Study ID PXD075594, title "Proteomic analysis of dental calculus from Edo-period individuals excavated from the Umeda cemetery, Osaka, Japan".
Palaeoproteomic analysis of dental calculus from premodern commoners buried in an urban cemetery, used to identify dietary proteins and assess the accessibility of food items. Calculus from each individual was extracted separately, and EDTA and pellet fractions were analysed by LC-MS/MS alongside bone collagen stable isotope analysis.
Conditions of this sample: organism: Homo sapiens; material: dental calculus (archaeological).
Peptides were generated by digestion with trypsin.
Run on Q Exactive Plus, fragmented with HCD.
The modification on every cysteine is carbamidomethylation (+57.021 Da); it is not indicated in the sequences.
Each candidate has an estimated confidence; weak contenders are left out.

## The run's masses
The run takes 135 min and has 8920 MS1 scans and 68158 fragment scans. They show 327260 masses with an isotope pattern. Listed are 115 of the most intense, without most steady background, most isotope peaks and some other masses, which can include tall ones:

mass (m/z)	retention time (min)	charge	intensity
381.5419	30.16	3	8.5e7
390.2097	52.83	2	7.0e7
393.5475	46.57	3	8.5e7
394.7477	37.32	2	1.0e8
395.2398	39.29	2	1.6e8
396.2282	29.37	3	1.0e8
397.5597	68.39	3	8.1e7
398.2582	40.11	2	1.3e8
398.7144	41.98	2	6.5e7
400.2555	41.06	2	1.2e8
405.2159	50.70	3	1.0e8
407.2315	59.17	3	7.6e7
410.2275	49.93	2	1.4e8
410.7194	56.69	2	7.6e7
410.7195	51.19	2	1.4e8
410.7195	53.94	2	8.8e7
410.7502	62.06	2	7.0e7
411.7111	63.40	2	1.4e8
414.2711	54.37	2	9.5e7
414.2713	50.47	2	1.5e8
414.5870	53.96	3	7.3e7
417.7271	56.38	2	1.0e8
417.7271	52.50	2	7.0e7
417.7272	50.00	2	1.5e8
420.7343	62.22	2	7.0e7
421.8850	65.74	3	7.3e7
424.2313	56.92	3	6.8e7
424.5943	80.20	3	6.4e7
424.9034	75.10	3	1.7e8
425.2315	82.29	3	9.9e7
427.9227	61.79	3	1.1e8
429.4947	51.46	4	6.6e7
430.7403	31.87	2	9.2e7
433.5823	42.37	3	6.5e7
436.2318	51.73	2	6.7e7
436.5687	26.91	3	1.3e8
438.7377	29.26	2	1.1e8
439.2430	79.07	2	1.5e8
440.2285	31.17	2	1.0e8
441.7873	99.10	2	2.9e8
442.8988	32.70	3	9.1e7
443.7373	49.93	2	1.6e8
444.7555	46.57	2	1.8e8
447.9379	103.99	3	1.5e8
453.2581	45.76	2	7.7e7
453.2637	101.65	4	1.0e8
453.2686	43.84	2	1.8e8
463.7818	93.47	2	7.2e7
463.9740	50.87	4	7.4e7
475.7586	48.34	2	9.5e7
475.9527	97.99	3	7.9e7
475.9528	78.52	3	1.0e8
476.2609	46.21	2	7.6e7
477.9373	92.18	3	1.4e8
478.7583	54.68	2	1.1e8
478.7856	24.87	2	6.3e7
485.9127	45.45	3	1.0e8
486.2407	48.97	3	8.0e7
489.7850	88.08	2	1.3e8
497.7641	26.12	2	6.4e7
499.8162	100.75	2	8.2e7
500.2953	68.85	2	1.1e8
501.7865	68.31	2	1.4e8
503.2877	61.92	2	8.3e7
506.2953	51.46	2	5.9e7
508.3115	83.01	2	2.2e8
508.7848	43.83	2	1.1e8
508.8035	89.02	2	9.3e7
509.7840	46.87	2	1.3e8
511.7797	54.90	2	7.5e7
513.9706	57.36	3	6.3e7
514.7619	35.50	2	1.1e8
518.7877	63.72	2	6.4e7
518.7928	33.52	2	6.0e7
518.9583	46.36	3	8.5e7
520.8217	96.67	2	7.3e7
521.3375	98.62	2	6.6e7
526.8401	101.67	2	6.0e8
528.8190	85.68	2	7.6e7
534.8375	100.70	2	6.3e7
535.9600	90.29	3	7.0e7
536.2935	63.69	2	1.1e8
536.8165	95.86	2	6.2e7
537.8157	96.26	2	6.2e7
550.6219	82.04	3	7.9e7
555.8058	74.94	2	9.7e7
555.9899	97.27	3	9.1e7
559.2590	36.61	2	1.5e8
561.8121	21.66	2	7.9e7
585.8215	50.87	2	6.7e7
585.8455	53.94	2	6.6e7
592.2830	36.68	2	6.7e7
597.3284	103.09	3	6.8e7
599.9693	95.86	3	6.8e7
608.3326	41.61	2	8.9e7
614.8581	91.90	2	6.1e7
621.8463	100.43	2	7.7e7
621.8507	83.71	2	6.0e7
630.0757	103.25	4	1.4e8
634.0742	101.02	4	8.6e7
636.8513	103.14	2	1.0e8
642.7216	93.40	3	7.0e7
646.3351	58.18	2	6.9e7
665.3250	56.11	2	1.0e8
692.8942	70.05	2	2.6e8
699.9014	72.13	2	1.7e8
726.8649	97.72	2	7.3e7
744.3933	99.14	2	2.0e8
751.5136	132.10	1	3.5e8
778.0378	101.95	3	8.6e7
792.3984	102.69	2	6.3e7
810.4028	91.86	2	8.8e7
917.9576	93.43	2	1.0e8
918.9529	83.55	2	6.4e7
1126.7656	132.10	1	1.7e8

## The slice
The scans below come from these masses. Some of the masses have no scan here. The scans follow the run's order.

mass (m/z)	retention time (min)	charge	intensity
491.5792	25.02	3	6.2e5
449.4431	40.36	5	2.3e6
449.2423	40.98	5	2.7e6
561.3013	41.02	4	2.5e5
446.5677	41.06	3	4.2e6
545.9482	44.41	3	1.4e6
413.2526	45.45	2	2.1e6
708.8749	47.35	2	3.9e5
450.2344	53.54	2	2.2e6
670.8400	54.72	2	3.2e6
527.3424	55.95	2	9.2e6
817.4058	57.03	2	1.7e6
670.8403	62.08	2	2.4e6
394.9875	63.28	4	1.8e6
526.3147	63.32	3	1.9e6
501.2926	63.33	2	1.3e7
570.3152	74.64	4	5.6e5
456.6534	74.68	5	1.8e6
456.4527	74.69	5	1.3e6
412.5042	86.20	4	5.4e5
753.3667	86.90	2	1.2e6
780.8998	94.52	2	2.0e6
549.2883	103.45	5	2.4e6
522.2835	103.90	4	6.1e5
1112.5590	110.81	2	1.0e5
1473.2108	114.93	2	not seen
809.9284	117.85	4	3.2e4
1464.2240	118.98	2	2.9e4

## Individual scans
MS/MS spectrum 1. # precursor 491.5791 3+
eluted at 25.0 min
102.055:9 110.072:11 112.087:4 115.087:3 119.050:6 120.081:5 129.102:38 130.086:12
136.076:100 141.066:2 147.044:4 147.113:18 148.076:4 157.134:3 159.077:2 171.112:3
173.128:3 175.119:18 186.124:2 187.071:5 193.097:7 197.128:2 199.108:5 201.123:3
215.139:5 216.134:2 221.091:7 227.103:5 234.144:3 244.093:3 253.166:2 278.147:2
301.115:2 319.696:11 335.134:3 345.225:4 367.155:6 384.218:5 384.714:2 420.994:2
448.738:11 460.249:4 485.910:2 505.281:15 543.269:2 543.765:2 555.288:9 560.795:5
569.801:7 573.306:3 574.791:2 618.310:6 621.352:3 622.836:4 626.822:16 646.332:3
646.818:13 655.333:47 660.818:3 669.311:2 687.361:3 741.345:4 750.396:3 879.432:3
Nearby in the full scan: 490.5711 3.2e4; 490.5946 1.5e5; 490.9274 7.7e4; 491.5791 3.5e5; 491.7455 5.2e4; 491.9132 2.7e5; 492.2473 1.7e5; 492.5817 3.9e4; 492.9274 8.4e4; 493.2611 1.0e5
Fragment annotation:
y1+	175.119
y3+	345.225
y5++	319.696
y6++	384.218
y7++	448.738
y8++	505.281
y9++	569.801
y10++	626.822
y11++	655.333
b2+	221.091
b3+	335.134
y5-NH3+	621.352
y6-NH3+	750.396
y9-H2O++	560.795
y10-NH3++	618.310
y11-H2O++	646.332
y11-NH3++	646.818
a2+	193.097
int AV	171.112
int NE	244.093
int GNE	301.115
immonium E	102.055
immonium H	110.072
immonium R-NH3	112.087
immonium Y	136.076
Potential peptides:
#1 YGNELEEHRAVR | very high, 99%

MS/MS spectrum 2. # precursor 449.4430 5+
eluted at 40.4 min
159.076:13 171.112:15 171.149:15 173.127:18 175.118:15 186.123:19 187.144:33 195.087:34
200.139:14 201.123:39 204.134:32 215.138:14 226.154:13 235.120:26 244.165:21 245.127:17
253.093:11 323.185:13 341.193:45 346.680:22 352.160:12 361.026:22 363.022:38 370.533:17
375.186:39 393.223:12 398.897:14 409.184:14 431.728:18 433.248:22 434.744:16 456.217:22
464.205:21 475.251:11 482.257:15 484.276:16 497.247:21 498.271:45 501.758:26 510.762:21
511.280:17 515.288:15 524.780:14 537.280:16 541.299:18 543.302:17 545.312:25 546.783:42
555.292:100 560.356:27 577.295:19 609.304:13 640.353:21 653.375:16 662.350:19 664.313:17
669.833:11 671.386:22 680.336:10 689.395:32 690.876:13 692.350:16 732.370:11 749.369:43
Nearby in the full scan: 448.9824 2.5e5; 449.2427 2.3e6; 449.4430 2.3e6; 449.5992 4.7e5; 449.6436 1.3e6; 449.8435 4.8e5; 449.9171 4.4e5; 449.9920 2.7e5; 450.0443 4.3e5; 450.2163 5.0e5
Fragment annotation:
y2+	204.134
y3+	341.193
y4+	456.217
y5+	555.292
y6+	692.350
y6++	346.680
y7+	749.369
y7++	375.186
y8++	431.728
y9++	482.257
y10++	510.762
b5+	662.350
b8++	498.271
b9+++	370.533
b11++	640.353
b12++	690.876
y2-H2O+	186.123
y3-H2O+	323.185
y5-H2O+	537.280
y10-H2O++	501.758
b9-NH3++	546.783
int GT	159.076
int IG	171.112
int TI-CO	187.144
int GH	195.087
int TI	215.138
int KP	226.154
int PH	235.120
int DH	253.093
int HVD	352.160
int GHVD	409.184
Potential peptides:
#1 FERTKPHVNIGTIGHVDHGK with an M+1 precursor | very high, 99%

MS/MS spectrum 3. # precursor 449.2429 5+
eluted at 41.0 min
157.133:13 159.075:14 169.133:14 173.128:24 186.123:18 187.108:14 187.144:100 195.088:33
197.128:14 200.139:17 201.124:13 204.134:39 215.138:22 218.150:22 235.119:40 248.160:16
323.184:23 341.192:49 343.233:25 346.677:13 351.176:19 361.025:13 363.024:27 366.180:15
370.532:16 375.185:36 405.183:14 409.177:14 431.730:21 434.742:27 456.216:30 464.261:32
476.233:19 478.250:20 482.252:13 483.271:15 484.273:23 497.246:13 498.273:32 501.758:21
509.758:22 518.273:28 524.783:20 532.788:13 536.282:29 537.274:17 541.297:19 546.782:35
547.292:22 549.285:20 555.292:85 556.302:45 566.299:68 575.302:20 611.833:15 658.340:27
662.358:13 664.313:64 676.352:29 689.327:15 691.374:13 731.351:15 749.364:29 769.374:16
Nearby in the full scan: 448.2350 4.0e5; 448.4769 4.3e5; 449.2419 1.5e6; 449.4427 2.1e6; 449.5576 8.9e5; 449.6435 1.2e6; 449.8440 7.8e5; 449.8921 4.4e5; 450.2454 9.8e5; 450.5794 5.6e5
Fragment annotation:
y2+	204.134
y3+	341.192
y4+	456.216
y5+	555.292
y6++	346.677
y7+	749.364
y7++	375.185
y8++	431.730
y9++	482.252
b5+	662.358
b8++	498.273
b9+++	370.532
b10++	611.833
y2-H2O+	186.123
y2-NH3+	187.108
y3-H2O+	323.184
y5-H2O+	537.274
y7-H2O+	731.351
y7-H2O++	366.180
y10-H2O++	501.758
b9-NH3++	546.782
int HVN	351.176
int TKPH	464.261
Potential peptides:
#1 FERTKPHVNIGTIGHVDHGK | very high, 99%

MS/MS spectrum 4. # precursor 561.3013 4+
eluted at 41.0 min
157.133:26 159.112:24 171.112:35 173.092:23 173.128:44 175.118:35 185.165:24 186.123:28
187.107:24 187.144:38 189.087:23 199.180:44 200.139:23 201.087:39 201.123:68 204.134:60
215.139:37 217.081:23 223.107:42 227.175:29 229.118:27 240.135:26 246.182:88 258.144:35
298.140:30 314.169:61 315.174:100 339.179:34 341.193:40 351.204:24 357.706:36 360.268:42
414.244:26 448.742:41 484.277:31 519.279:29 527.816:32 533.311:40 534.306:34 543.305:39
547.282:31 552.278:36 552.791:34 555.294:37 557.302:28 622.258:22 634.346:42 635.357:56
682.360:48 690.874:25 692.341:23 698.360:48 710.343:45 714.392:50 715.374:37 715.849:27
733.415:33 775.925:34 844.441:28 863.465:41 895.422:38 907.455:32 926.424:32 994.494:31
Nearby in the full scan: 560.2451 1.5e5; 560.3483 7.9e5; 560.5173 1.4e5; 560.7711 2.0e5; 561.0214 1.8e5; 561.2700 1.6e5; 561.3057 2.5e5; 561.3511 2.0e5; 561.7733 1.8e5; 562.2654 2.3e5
The same neutral mass as scan 3, in a different charge state and at about the same time. Recurring here: scan 3's y2+, y3+ and y5+.
Fragment annotation:
y2+	204.134
y3+	341.193
y5+	555.294
y6+	692.341
b7++	448.742
b12++	690.874
b14++	775.925
b15++	844.441
y2-H2O+	186.123
y2-NH3+	187.107
b12-NH3++	682.360
Potential peptides:
#1 FERTKPHVNIGTIGHVDHGK | high, 90%

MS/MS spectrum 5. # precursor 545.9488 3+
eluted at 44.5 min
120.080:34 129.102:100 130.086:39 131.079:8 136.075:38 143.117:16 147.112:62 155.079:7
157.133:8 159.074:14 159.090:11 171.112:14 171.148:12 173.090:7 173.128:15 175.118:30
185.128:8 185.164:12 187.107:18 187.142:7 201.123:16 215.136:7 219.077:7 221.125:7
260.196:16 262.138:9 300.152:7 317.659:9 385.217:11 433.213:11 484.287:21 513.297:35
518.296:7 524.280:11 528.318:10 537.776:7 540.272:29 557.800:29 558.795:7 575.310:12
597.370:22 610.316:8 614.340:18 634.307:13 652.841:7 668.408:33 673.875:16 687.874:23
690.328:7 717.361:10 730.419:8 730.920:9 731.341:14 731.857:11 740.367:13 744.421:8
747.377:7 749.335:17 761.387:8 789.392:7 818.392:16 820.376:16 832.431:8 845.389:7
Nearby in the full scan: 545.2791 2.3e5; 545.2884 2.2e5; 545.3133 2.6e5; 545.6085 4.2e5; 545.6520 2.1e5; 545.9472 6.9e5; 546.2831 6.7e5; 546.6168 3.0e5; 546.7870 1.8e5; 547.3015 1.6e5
Fragment annotation:
y1+	175.118
y4+	518.296
y5+	575.310
y6+	761.387
y7+	832.431
y12++	740.367
y12-NH3++	731.857
prec-NH3+++	540.272
immonium Y	136.075
immonium W	159.090
Potential peptides:
#1 RAQYERAWGTIER | moderate, 80%

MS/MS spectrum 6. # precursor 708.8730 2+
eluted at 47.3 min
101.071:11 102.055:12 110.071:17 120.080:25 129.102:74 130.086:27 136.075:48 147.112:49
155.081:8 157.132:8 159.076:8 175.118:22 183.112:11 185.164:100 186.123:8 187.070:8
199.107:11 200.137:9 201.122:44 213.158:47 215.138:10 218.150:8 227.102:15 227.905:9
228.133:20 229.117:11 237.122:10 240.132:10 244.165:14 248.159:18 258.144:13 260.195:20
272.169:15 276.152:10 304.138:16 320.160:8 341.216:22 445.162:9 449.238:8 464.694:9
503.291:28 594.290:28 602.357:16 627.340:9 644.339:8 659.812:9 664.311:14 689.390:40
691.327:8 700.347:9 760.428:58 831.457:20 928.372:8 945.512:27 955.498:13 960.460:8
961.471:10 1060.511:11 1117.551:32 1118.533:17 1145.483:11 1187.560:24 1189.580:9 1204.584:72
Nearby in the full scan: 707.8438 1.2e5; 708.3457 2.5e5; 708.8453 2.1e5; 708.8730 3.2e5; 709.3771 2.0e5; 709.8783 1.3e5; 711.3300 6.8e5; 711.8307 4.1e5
Fragment annotation:
y1+	175.118
y5+	503.291
y6+	602.357
y7+	689.390
y8+	760.428
y9+	831.457
y10+	945.512
y12+	1117.551
y13+	1204.584
b2+	213.158
y13-NH3+	1187.560
a2+	185.164
int VGA	228.133
int ISG-H2O	240.132
int ISG	258.144
Potential peptides:
#1 VISGDNAASVGAVTR | very high, 99%

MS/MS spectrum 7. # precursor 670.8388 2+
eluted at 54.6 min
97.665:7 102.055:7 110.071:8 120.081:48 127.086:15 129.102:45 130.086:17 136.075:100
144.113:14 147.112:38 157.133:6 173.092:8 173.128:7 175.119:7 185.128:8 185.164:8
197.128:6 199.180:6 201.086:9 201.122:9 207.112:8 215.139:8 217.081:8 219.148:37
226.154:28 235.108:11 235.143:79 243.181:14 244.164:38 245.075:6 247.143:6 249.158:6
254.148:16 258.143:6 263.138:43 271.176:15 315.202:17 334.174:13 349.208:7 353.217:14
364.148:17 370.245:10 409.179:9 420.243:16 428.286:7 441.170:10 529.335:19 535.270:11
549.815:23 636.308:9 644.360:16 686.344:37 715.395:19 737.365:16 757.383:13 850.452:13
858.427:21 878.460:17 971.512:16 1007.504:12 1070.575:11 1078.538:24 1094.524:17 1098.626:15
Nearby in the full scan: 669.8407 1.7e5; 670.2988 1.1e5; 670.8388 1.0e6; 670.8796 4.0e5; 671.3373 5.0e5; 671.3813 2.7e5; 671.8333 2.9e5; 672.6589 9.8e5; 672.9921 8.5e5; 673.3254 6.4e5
Fragment annotation:
y1+	147.112
y2+	244.164
y3+	315.202
y4+	428.286
y5+	529.335
y6+	644.360
y7+	715.395
y8+	878.460
y9+	1007.504
y10+	1078.538
b2+	263.138
b3+	334.174
y1-H2O+	129.102
y1-NH3+	130.086
y2-H2O+	226.154
a2+	235.143
int IA-CO	157.133
int AE-CO	173.092
int IA	185.128
int TI-H2O	197.128
int AE	201.086
int YA-CO	207.112
int TI	215.139
int DT	217.081
int YA	235.108
int YAE	364.148
immonium E	102.055
immonium Y	136.075
Potential peptides:
#1 VYAEYADTIAPK | very high, 99%

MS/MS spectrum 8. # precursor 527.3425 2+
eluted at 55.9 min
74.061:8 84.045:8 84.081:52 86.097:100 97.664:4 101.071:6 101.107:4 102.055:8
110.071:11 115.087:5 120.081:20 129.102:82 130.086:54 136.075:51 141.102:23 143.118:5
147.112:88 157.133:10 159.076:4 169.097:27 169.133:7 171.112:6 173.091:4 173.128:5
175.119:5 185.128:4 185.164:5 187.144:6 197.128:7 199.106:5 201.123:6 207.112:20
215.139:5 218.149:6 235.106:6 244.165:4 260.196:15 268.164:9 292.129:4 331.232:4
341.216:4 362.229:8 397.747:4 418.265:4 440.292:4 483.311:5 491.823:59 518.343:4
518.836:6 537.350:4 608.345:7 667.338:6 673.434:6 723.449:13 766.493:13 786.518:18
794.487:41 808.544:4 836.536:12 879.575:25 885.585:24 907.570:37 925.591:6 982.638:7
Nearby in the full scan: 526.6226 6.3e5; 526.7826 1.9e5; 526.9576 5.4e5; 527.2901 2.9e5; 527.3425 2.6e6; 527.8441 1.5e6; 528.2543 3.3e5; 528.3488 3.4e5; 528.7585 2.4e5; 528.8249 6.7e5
Fragment annotation:
y1+	147.112
y2+	260.196
y3+	331.232
y4+	418.265
y6+	673.434
y7+	786.518
y8+	885.585
y9+	982.638
y9++	491.823
b2+	169.097
b3+	268.164
b5+	537.350
b7+	723.449
b7++	362.229
b8+	794.487
b8++	397.747
b9+	907.570
y1-H2O+	129.102
y1-NH3+	130.086
y9-NH3++	483.311
a2+	141.102
a8+	766.493
a9+	879.575
int AL-CO	157.133
int SA	159.076
int PV-CO	169.133
int AL	185.128
int PV	197.128
immonium K-NH3	84.081
immonium L/I	86.097
immonium K	101.107
Potential peptides:
#1 APVIRVSALK | very high, 99%

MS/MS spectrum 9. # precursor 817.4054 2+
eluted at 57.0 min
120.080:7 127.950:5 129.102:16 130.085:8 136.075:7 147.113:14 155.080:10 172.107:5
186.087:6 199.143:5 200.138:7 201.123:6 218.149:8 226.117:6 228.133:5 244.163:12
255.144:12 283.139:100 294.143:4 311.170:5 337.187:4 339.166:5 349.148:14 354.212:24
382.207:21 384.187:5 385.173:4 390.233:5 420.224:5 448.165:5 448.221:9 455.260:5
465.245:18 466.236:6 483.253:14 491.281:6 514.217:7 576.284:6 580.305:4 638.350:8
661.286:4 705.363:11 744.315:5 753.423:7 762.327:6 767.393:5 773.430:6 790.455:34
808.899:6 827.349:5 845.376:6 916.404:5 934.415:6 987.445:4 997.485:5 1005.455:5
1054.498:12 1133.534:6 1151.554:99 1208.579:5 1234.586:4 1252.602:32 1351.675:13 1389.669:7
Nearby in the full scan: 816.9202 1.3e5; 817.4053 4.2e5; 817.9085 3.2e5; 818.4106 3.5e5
Fragment annotation:
y1+	147.113
y2+	218.149
y4+	390.233
y5+	491.281
y6+	638.350
y7+	767.393
y9+	997.485
y10+	1054.498
y11+	1151.554
y11++	576.284
y12+	1252.602
y13+	1351.675
b2+	155.080
b3+	283.139
b4+	382.207
b5+	483.253
b6+	580.305
y1-H2O+	129.102
y1-NH3+	130.085
y2-H2O+	200.138
y2-NH3+	201.123
y11-H2O+	1133.534
y12-H2O+	1234.586
b5-H2O+	465.245
a3+	255.144
a4+	354.212
a5+	455.260
prec-NH3++	808.899
int GQ	186.087
int QV	228.133
int PGTE	385.173
int PGTEE	514.217
immonium F	120.080
Potential peptides:
#1 PGQVTPGTEEFTTAAK | very high, 99%

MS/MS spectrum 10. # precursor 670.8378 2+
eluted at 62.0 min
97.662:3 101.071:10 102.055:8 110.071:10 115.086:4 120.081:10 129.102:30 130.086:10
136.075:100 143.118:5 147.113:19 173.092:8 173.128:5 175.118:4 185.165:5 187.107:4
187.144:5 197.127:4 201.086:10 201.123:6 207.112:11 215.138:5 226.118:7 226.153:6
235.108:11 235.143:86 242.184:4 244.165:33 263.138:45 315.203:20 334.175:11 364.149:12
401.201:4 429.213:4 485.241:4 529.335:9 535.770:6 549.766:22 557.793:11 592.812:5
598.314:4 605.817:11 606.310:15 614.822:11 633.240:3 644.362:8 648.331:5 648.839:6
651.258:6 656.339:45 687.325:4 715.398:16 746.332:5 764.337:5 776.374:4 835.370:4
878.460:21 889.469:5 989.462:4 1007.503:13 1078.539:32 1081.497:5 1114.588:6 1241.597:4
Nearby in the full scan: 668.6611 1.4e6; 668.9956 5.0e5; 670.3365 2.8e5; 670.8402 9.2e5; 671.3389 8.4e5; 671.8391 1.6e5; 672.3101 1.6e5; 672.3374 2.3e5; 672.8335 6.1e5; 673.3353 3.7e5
Same precursor as scan 7, but 7 min later. Shared peaks include that scan's y2+, y3+, y5+, y6+, y7+, y8+, y9+ and y10+.
Fragment annotation:
y1+	147.113
y2+	244.165
y3+	315.203
y5+	529.335
y6+	644.362
y7+	715.398
y8+	878.460
y9+	1007.503
y10+	1078.539
y11+	1241.597
b2+	263.138
b3+	334.175
y1-H2O+	129.102
y1-NH3+	130.086
y2-H2O+	226.153
a2+	235.143
int AE-CO	173.092
int TI-CO	187.144
int TI-H2O	197.127
int AE	201.086
int YA-CO	207.112
int TI	215.138
int YA	235.108
int YAE	364.149
int ADTI	401.201
immonium E	102.055
immonium Y	136.075
Potential peptides:
#1 VYAEYADTIAPK | very high, 99%

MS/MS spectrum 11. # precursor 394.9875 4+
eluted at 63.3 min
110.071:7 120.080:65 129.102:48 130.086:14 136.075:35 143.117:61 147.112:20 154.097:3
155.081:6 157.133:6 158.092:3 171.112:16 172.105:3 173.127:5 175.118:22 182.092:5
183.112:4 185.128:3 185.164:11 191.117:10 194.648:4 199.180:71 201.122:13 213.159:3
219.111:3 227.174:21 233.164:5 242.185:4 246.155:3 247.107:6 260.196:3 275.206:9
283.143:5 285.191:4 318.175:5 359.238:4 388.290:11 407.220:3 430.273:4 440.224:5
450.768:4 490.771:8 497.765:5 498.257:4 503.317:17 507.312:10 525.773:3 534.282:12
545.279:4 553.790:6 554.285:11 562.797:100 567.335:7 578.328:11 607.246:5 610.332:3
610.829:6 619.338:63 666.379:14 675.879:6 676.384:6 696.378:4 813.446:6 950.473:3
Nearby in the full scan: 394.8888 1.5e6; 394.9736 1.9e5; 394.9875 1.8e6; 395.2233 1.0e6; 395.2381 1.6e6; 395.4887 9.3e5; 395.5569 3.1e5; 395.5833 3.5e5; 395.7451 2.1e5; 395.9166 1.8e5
Fragment annotation:
y1+	175.118
y2+	246.155
y3+	359.238
y4+	430.273
y5+	567.335
y6+	696.378
y9++	490.771
y10++	534.282
y11++	562.797
y12++	619.338
y13++	675.879
b2+	227.174
y1-NH3+	158.092
y10-NH3++	525.773
y11-H2O++	553.790
y11-NH3++	554.285
y12-H2O++	610.332
y12-NH3++	610.829
a2+	199.180
int LG-CO	143.117
int AL-CO	157.133
int LG	171.112
int AL	185.128
immonium H	110.071
y13++ isotope	676.384
Potential peptides:
#1 ILLLGSGAREHALAR | very high, 99%

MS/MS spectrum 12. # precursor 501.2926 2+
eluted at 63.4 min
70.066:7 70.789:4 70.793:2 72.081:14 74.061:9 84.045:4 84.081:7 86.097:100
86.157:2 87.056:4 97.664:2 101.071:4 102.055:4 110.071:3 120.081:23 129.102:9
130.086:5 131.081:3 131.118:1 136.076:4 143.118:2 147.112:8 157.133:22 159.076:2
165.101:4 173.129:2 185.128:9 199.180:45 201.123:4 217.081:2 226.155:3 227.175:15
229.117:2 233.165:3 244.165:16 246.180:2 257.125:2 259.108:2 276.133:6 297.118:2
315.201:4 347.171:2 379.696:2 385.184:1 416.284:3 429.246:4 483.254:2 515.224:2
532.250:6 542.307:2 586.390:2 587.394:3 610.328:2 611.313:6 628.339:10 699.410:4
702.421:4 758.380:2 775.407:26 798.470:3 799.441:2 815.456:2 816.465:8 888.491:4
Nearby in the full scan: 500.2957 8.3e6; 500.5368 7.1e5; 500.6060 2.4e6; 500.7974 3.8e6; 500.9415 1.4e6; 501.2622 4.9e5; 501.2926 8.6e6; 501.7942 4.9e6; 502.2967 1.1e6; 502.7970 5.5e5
Fragment annotation:
y1+	147.112
y2+	244.165
y3+	315.201
y4+	429.246
y6+	628.339
y7+	775.407
y8+	888.491
b2+	227.175
y1-H2O+	129.102
y1-NH3+	130.086
y2-H2O+	226.155
y5-NH3+	483.254
y6-NH3+	611.313
y7-NH3+	758.380
y7-NH3++	379.696
a2+	199.180
int ANA	257.125
int FQ	276.133
int FQA	347.171
int QANA	385.184
immonium P	70.066
immonium Q-NH3	84.045
immonium K-NH3	84.081
immonium L/I	86.097
immonium N	87.056
immonium Q	101.071
immonium F	120.081
Potential peptides:
#1 LLFQANAPK | very high, 99%

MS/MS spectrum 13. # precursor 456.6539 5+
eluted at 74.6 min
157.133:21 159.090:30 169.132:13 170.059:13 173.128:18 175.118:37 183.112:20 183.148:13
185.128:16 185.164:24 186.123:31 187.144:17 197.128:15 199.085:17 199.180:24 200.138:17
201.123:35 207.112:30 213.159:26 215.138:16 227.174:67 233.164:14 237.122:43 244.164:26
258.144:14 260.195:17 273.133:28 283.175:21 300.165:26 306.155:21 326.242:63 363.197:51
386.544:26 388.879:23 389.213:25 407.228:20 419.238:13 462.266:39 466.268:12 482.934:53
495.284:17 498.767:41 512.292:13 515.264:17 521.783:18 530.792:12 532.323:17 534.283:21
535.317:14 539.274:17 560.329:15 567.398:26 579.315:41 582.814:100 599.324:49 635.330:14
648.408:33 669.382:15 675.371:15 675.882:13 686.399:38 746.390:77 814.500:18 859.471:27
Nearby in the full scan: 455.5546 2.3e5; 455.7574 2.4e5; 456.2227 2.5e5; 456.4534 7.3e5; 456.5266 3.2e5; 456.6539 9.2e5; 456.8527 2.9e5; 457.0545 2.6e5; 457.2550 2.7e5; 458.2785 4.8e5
Fragment annotation:
y1+	175.118
y3+	363.197
y4+	462.266
y5+	599.324
y5++	300.165
y6+	746.390
y7+	859.471
y8++	498.767
y9++	534.283
y10++	582.814
y10+++	388.879
y12++	675.371
y13+++	482.934
b5+	669.382
b4-NH3+	539.274
a2+	273.133
int PGK	283.175
int PAH	306.155
int PAHI	419.238
int VRLY	532.323
immonium W	159.090
y10+++ isotope	389.213
Potential peptides:
#1 NWVRLYPGKPAHIFHVTSR with an M+1 precursor | very high, 99%

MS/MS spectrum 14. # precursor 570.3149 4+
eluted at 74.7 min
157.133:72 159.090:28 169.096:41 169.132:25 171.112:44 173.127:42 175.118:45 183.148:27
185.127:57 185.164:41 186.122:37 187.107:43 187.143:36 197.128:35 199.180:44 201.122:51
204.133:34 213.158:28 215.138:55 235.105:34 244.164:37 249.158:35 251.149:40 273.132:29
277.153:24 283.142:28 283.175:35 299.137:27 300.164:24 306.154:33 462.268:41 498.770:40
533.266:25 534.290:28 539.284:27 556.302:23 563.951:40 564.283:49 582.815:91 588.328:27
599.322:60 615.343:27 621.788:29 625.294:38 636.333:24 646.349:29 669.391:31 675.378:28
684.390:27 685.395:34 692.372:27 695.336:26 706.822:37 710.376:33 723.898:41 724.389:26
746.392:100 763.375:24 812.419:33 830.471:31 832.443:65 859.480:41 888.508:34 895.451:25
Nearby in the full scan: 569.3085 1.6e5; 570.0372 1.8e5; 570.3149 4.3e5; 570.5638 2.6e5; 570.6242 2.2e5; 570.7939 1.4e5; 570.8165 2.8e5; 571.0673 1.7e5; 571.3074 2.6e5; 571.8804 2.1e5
Fragment annotation:
y1+	175.118
y4+	462.268
y5+	599.322
y5++	300.164
y6+	746.392
y7+	859.480
y8++	498.770
y9++	534.290
y10++	582.815
y12++	675.378
y13++	723.898
b4+	556.302
b5+	669.391
b6+	832.443
b12++	710.376
a2+	273.132
int PGK	283.175
int PAH	306.154
immonium W	159.090
Potential peptides:
#1 NWVRLYPGKPAHIFHVTSR | very high, 99%

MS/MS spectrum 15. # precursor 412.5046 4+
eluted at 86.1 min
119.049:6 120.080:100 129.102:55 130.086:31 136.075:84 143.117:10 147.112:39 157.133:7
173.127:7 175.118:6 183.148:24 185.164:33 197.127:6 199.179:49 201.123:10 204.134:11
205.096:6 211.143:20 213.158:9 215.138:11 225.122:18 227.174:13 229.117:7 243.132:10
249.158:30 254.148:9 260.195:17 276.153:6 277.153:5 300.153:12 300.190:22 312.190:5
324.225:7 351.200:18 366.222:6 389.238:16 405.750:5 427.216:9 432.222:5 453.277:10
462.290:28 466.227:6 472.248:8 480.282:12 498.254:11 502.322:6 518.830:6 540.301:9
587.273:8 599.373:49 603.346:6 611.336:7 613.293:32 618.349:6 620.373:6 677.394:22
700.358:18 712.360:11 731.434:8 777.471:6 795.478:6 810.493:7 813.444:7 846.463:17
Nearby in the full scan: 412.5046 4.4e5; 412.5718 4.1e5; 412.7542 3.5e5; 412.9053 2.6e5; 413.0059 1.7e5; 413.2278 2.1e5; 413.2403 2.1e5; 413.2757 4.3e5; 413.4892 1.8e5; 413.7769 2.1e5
Fragment annotation:
y1+	147.112
y6+	810.493
y6++	405.750
y7++	462.290
y8++	518.830
b2+	211.143
b3+	324.225
b5+	540.301
b6+	611.336
y1-H2O+	129.102
y1-NH3+	130.086
y7-H2O++	453.277
y10-NH3++	603.346
a2+	183.148
Potential peptides:
#1 IPITDALLELRHKK | very high, 99%

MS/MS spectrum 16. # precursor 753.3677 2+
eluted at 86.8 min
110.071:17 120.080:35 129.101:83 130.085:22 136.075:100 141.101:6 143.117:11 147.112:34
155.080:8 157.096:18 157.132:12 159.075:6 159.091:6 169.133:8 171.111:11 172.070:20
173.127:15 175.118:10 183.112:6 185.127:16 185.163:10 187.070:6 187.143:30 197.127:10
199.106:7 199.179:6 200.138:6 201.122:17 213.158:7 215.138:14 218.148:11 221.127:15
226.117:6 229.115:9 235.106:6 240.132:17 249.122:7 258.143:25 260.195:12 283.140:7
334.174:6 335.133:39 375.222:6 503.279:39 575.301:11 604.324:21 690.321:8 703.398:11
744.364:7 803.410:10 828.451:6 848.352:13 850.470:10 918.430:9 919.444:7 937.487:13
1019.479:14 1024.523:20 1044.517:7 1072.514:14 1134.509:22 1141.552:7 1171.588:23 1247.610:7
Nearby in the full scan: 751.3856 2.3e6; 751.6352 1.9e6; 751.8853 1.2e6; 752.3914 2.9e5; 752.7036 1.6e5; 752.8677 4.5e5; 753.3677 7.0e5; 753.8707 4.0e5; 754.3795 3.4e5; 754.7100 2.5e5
Fragment annotation:
y1+	147.112
y2+	218.148
y5+	503.279
y6+	604.324
y7+	703.398
y9+	937.487
y10+	1024.523
y11+	1171.588
b2+	172.070
b3+	335.133
y1-H2O+	129.101
y1-NH3+	130.085
y2-H2O+	200.138
y2-NH3+	201.122
int TP-CO	171.111
int TP	199.106
int FS	235.106
int SFV	334.174
immonium F	120.080
immonium Y	136.075
Potential peptides:
#1 NGYFSSFVTPSTAK | very high, 99%

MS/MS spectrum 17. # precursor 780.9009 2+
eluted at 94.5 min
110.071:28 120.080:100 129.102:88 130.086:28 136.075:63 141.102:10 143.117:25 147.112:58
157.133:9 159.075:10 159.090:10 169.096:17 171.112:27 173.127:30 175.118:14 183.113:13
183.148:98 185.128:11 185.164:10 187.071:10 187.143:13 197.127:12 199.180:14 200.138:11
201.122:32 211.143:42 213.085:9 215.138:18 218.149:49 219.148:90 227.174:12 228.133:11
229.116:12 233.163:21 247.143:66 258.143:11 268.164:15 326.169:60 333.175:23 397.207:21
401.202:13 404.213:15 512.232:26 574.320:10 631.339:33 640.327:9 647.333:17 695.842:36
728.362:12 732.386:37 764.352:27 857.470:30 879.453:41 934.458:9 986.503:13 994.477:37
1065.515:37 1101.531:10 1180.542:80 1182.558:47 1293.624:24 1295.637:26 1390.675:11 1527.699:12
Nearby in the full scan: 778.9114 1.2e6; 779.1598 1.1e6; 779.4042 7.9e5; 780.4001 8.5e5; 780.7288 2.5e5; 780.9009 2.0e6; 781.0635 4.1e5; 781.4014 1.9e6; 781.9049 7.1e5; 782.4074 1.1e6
Fragment annotation:
y1+	147.112
y2+	218.149
y3+	333.175
y4+	404.213
y6+	574.320
y7+	631.339
y8+	732.386
y9+	879.453
y10+	994.477
y11+	1065.515
y12+	1180.542
y13+	1293.624
y14+	1390.675
y14++	695.842
b2+	171.112
b3+	268.164
y1-H2O+	129.102
y1-NH3+	130.086
y2-H2O+	200.138
y2-NH3+	201.122
a2+	143.117
int GGL	228.133
int PLD	326.169
int APLD	397.207
int PLDAD	512.232
immonium F	120.080
Potential peptides:
#1 VAPLDADFTGGLADAK | very high, 99%

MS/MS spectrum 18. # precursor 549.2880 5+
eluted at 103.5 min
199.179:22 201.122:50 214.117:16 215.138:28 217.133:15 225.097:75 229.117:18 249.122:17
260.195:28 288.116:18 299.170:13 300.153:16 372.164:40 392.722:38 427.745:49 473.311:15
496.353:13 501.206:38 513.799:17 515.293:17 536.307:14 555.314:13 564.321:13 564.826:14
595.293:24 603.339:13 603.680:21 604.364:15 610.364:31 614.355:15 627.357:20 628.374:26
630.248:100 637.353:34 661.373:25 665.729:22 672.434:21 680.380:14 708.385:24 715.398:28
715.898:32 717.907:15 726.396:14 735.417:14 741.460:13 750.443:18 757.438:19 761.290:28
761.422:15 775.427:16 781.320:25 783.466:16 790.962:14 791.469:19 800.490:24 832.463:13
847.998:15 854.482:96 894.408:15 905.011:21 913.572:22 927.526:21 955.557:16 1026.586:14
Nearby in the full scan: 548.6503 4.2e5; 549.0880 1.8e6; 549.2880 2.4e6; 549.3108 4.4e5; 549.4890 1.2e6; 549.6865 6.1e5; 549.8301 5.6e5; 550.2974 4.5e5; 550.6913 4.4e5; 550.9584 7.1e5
Fragment annotation:
y2+	260.195
y5+	610.364
y7+	854.482
y7++	427.745
y13++	790.962
y15++	905.011
y15+++	603.680
y16+++	627.357
b2+	225.097
b3+	372.164
b4+	501.206
b5+	630.248
b6+	761.290
int TAD	288.116
int ADL	300.153
int ERTK	515.293
int PFHNV	595.293
y13++ isotope	791.469
Potential peptides:
#1 SHFEEMTADLLERTKVPFHNVIK with an M+1 precursor | very high, 99%

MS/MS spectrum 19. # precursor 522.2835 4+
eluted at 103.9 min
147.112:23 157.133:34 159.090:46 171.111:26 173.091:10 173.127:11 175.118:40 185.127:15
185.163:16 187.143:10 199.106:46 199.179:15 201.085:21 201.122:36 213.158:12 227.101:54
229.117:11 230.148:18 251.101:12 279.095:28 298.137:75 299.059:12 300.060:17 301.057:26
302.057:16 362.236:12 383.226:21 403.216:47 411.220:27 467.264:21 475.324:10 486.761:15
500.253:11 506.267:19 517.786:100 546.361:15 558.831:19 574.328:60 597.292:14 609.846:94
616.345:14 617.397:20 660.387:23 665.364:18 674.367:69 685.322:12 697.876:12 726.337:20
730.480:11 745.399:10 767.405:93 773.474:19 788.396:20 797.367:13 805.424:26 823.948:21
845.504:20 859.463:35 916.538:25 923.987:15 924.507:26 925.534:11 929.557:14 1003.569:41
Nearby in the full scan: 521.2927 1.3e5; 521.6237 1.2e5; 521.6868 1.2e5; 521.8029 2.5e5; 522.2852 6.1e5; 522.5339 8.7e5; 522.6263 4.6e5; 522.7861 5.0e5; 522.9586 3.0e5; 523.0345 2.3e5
Fragment annotation:
y1+	175.118
y6+	805.424
y6++	403.216
y7++	467.264
y8++	517.786
y9++	574.328
y10++	609.846
y11++	674.367
y12++	767.405
y13++	823.948
y14++	859.463
y15++	923.987
y16++++	486.761
y6-NH3+	788.396
y11-H2O++	665.364
int AI-CO	157.133
int EA-CO	173.091
int AI	185.127
int PE-CO	199.106
int EA	201.085
int PE	227.101
int TK	230.148
int APE	298.137
int PEAI	411.220
int PEAIWE	726.337
immonium W	159.090
Potential peptides:
#1 AAPEAIWEAITKPEFTRR | very high, 99%

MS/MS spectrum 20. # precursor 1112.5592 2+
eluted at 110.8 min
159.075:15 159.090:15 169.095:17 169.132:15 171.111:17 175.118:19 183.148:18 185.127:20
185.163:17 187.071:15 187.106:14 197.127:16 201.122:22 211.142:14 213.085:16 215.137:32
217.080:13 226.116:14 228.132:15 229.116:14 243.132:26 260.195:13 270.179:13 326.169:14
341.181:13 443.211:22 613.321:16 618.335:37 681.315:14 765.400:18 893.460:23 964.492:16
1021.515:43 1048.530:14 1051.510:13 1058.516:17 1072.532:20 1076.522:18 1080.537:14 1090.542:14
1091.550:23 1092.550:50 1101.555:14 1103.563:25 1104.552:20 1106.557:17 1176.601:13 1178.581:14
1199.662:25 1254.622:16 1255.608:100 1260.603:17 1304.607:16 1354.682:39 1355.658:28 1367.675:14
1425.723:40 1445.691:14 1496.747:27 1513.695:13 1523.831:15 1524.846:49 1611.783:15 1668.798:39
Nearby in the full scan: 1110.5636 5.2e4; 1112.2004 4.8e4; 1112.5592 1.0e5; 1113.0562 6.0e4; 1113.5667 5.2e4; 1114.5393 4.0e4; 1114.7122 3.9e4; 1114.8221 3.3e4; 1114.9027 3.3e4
Fragment annotation:
y5+	618.335
y6+	765.400
y8+	893.460
y9+	964.492
y10+	1021.515
y11+	1092.550
y12+	1255.608
y13+	1354.682
y14+	1425.723
y15+	1496.747
y16+	1611.783
y17+	1668.798
b2+	243.132
b4+	443.211
b6+	613.321
b13+	1260.603
a2+	215.137
int DA-CO	159.075
int LG	171.111
int AL	185.127
int DA	187.071
Potential peptides:
#1 IEEALGDAAVYAGAGAFPRFQA | very high, 99%

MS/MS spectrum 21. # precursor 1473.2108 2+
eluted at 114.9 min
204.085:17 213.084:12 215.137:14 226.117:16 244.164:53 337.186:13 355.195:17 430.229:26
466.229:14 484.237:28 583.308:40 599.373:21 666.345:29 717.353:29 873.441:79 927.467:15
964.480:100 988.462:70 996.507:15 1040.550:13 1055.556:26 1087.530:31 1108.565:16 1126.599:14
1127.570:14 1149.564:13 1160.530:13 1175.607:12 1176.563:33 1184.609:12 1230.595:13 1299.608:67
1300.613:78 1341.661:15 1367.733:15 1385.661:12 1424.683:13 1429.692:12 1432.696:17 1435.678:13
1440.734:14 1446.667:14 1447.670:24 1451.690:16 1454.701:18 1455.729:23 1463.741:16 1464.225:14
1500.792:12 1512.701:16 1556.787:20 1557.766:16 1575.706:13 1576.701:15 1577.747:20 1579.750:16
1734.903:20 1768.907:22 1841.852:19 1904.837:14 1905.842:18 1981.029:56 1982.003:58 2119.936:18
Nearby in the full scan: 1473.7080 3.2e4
Fragment annotation:
y2+	244.164
y4+	430.229
y6+	717.353
y8+	873.441
y9+	988.462
y10+	1087.530
y12+	1299.608
y13+	1446.667
y14+	1575.706
y17+	1904.837
b11+	1126.599
y3-H2O+	355.195
a2+	215.137
int PVGTE	484.237
int PVGTEV	583.308
y12+ isotope	1300.613
y13+ isotope	1447.670
y14+ isotope	1576.701
y17+ isotope	1905.842
Potential peptides:
#1 ELPVGTEVTLSEIEM[+15.9949]PN[+0.9840]VDGVTWGEPK with an M+2 precursor | moderate, 80%

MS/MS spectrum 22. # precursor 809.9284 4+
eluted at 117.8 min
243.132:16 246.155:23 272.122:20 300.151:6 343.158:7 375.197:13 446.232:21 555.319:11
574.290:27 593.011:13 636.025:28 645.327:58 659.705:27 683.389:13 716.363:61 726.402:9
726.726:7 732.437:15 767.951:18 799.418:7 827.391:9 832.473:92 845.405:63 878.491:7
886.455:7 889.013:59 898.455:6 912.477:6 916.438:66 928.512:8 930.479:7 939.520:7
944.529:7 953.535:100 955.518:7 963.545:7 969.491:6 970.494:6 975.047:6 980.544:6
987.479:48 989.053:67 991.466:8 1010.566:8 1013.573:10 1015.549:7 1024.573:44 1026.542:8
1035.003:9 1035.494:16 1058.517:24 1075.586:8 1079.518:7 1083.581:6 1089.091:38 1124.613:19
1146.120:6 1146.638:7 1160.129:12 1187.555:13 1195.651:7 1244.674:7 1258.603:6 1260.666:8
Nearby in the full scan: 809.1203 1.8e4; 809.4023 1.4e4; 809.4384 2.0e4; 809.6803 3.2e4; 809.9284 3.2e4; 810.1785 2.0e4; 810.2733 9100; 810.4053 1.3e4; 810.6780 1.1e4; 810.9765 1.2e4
Fragment annotation:
y2+	246.155
y3+	375.197
y4+	446.232
y5+	574.290
y6+	645.327
y7+	716.363
y8+	845.405
y9+	916.438
y10+	987.479
y11+	1058.517
y12+	1187.555
y13+	1258.603
b14++	732.437
b15++	767.951
b16++	832.473
b16+++	555.319
b17++	889.013
b17+++	593.011
b18++	953.535
b18+++	636.025
b19++	989.053
b19+++	659.705
b20++	1024.573
b20+++	683.389
b21++	1089.091
b21+++	726.402
b22++	1124.613
b23++	1160.129
b24++	1195.651
y8-H2O+	827.391
b18-H2O++	944.529
b19-NH3++	980.544
int EL	243.132
int EAA	272.122
int VAE	300.151
int AAEA	343.158
Potential peptides:
#1 LGGTIVRRPVSEVVAELEAAEAAAEAAQAEAR with an M+2 precursor | high, 90%

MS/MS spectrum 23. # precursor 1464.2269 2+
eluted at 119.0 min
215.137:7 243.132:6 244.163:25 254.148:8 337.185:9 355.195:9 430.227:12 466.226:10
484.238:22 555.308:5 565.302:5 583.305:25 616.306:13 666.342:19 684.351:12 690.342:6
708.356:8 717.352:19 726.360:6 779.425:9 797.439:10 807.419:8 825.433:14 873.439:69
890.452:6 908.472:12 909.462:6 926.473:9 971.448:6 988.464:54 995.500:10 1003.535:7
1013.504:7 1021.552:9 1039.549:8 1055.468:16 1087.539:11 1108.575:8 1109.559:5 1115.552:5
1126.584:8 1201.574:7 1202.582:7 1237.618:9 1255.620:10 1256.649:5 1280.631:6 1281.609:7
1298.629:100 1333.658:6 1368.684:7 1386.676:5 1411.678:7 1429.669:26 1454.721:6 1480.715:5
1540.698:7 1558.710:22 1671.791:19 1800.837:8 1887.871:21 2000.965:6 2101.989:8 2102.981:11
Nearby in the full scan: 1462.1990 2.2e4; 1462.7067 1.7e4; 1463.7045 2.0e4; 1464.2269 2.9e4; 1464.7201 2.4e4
Fragment annotation:
y2+	244.163
y4+	430.227
y5+	616.306
y6+	717.352
y8+	873.439
y9+	988.464
y10+	1087.539
y11+	1201.574
y12+	1298.629
y13+	1429.669
y14+	1558.710
y15+	1671.791
y16+	1800.837
y17+	1887.871
y18+	2000.965
y19+	2101.989
b2+	243.132
b7+	726.360
b8+	825.433
b9+	926.473
b10+	1039.549
b11+	1126.584
b12+	1255.620
y3-H2O+	355.195
y9-NH3+	971.448
y12-H2O+	1280.631
y12-NH3+	1281.609
y14-H2O+	1540.698
y25-H2O++	1333.658
b7-H2O+	708.356
b8-H2O+	807.419
b9-H2O+	908.472
b10-H2O+	1021.552
b11-H2O+	1108.575
b12-H2O+	1237.618
a2+	215.137
a8+	797.439
prec-H2O++	1454.721
int PVG	254.148
int PVGTE	484.238
int PVGTEV	583.305
y11+ isotope	1202.582
y19+ isotope	2102.981
Potential peptides:
#1 ELPVGTEVTLSEIEMPNVDGVTWGEPK with an M+1 precursor | very high, 99%

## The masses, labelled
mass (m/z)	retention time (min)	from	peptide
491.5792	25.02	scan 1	YGNELEEHRAVR
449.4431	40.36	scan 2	FERTKPHVNIGTIGHVDHGK with an M+1 precursor
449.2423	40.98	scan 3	FERTKPHVNIGTIGHVDHGK
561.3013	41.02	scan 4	FERTKPHVNIGTIGHVDHGK
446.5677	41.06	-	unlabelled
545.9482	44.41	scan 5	RAQYERAWGTIER (uncertain)
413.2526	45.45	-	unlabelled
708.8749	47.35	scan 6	VISGDNAASVGAVTR
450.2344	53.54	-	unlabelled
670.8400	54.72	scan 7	VYAEYADTIAPK
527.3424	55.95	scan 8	APVIRVSALK
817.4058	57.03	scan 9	PGQVTPGTEEFTTAAK
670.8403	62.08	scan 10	VYAEYADTIAPK
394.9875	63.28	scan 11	ILLLGSGAREHALAR
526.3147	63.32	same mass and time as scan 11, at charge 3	ILLLGSGAREHALAR
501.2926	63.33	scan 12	LLFQANAPK
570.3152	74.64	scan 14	NWVRLYPGKPAHIFHVTSR
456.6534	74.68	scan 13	NWVRLYPGKPAHIFHVTSR with an M+1 precursor
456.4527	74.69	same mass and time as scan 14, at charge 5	NWVRLYPGKPAHIFHVTSR
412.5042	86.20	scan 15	IPITDALLELRHKK
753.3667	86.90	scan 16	NGYFSSFVTPSTAK
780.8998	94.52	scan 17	VAPLDADFTGGLADAK
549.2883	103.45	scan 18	SHFEEMTADLLERTKVPFHNVIK with an M+1 precursor
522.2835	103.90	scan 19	AAPEAIWEAITKPEFTRR
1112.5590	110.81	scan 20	IEEALGDAAVYAGAGAFPRFQA
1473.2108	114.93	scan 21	ELPVGTEVTLSEIEM[+15.9949]PN[+0.9840]VDGVTWGEPK with an M+2 precursor (uncertain)
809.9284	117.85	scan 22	LGGTIVRRPVSEVVAELEAAEAAAEAAQAEAR with an M+2 precursor
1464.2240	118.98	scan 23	ELPVGTEVTLSEIEMPNVDGVTWGEPK with an M+1 precursor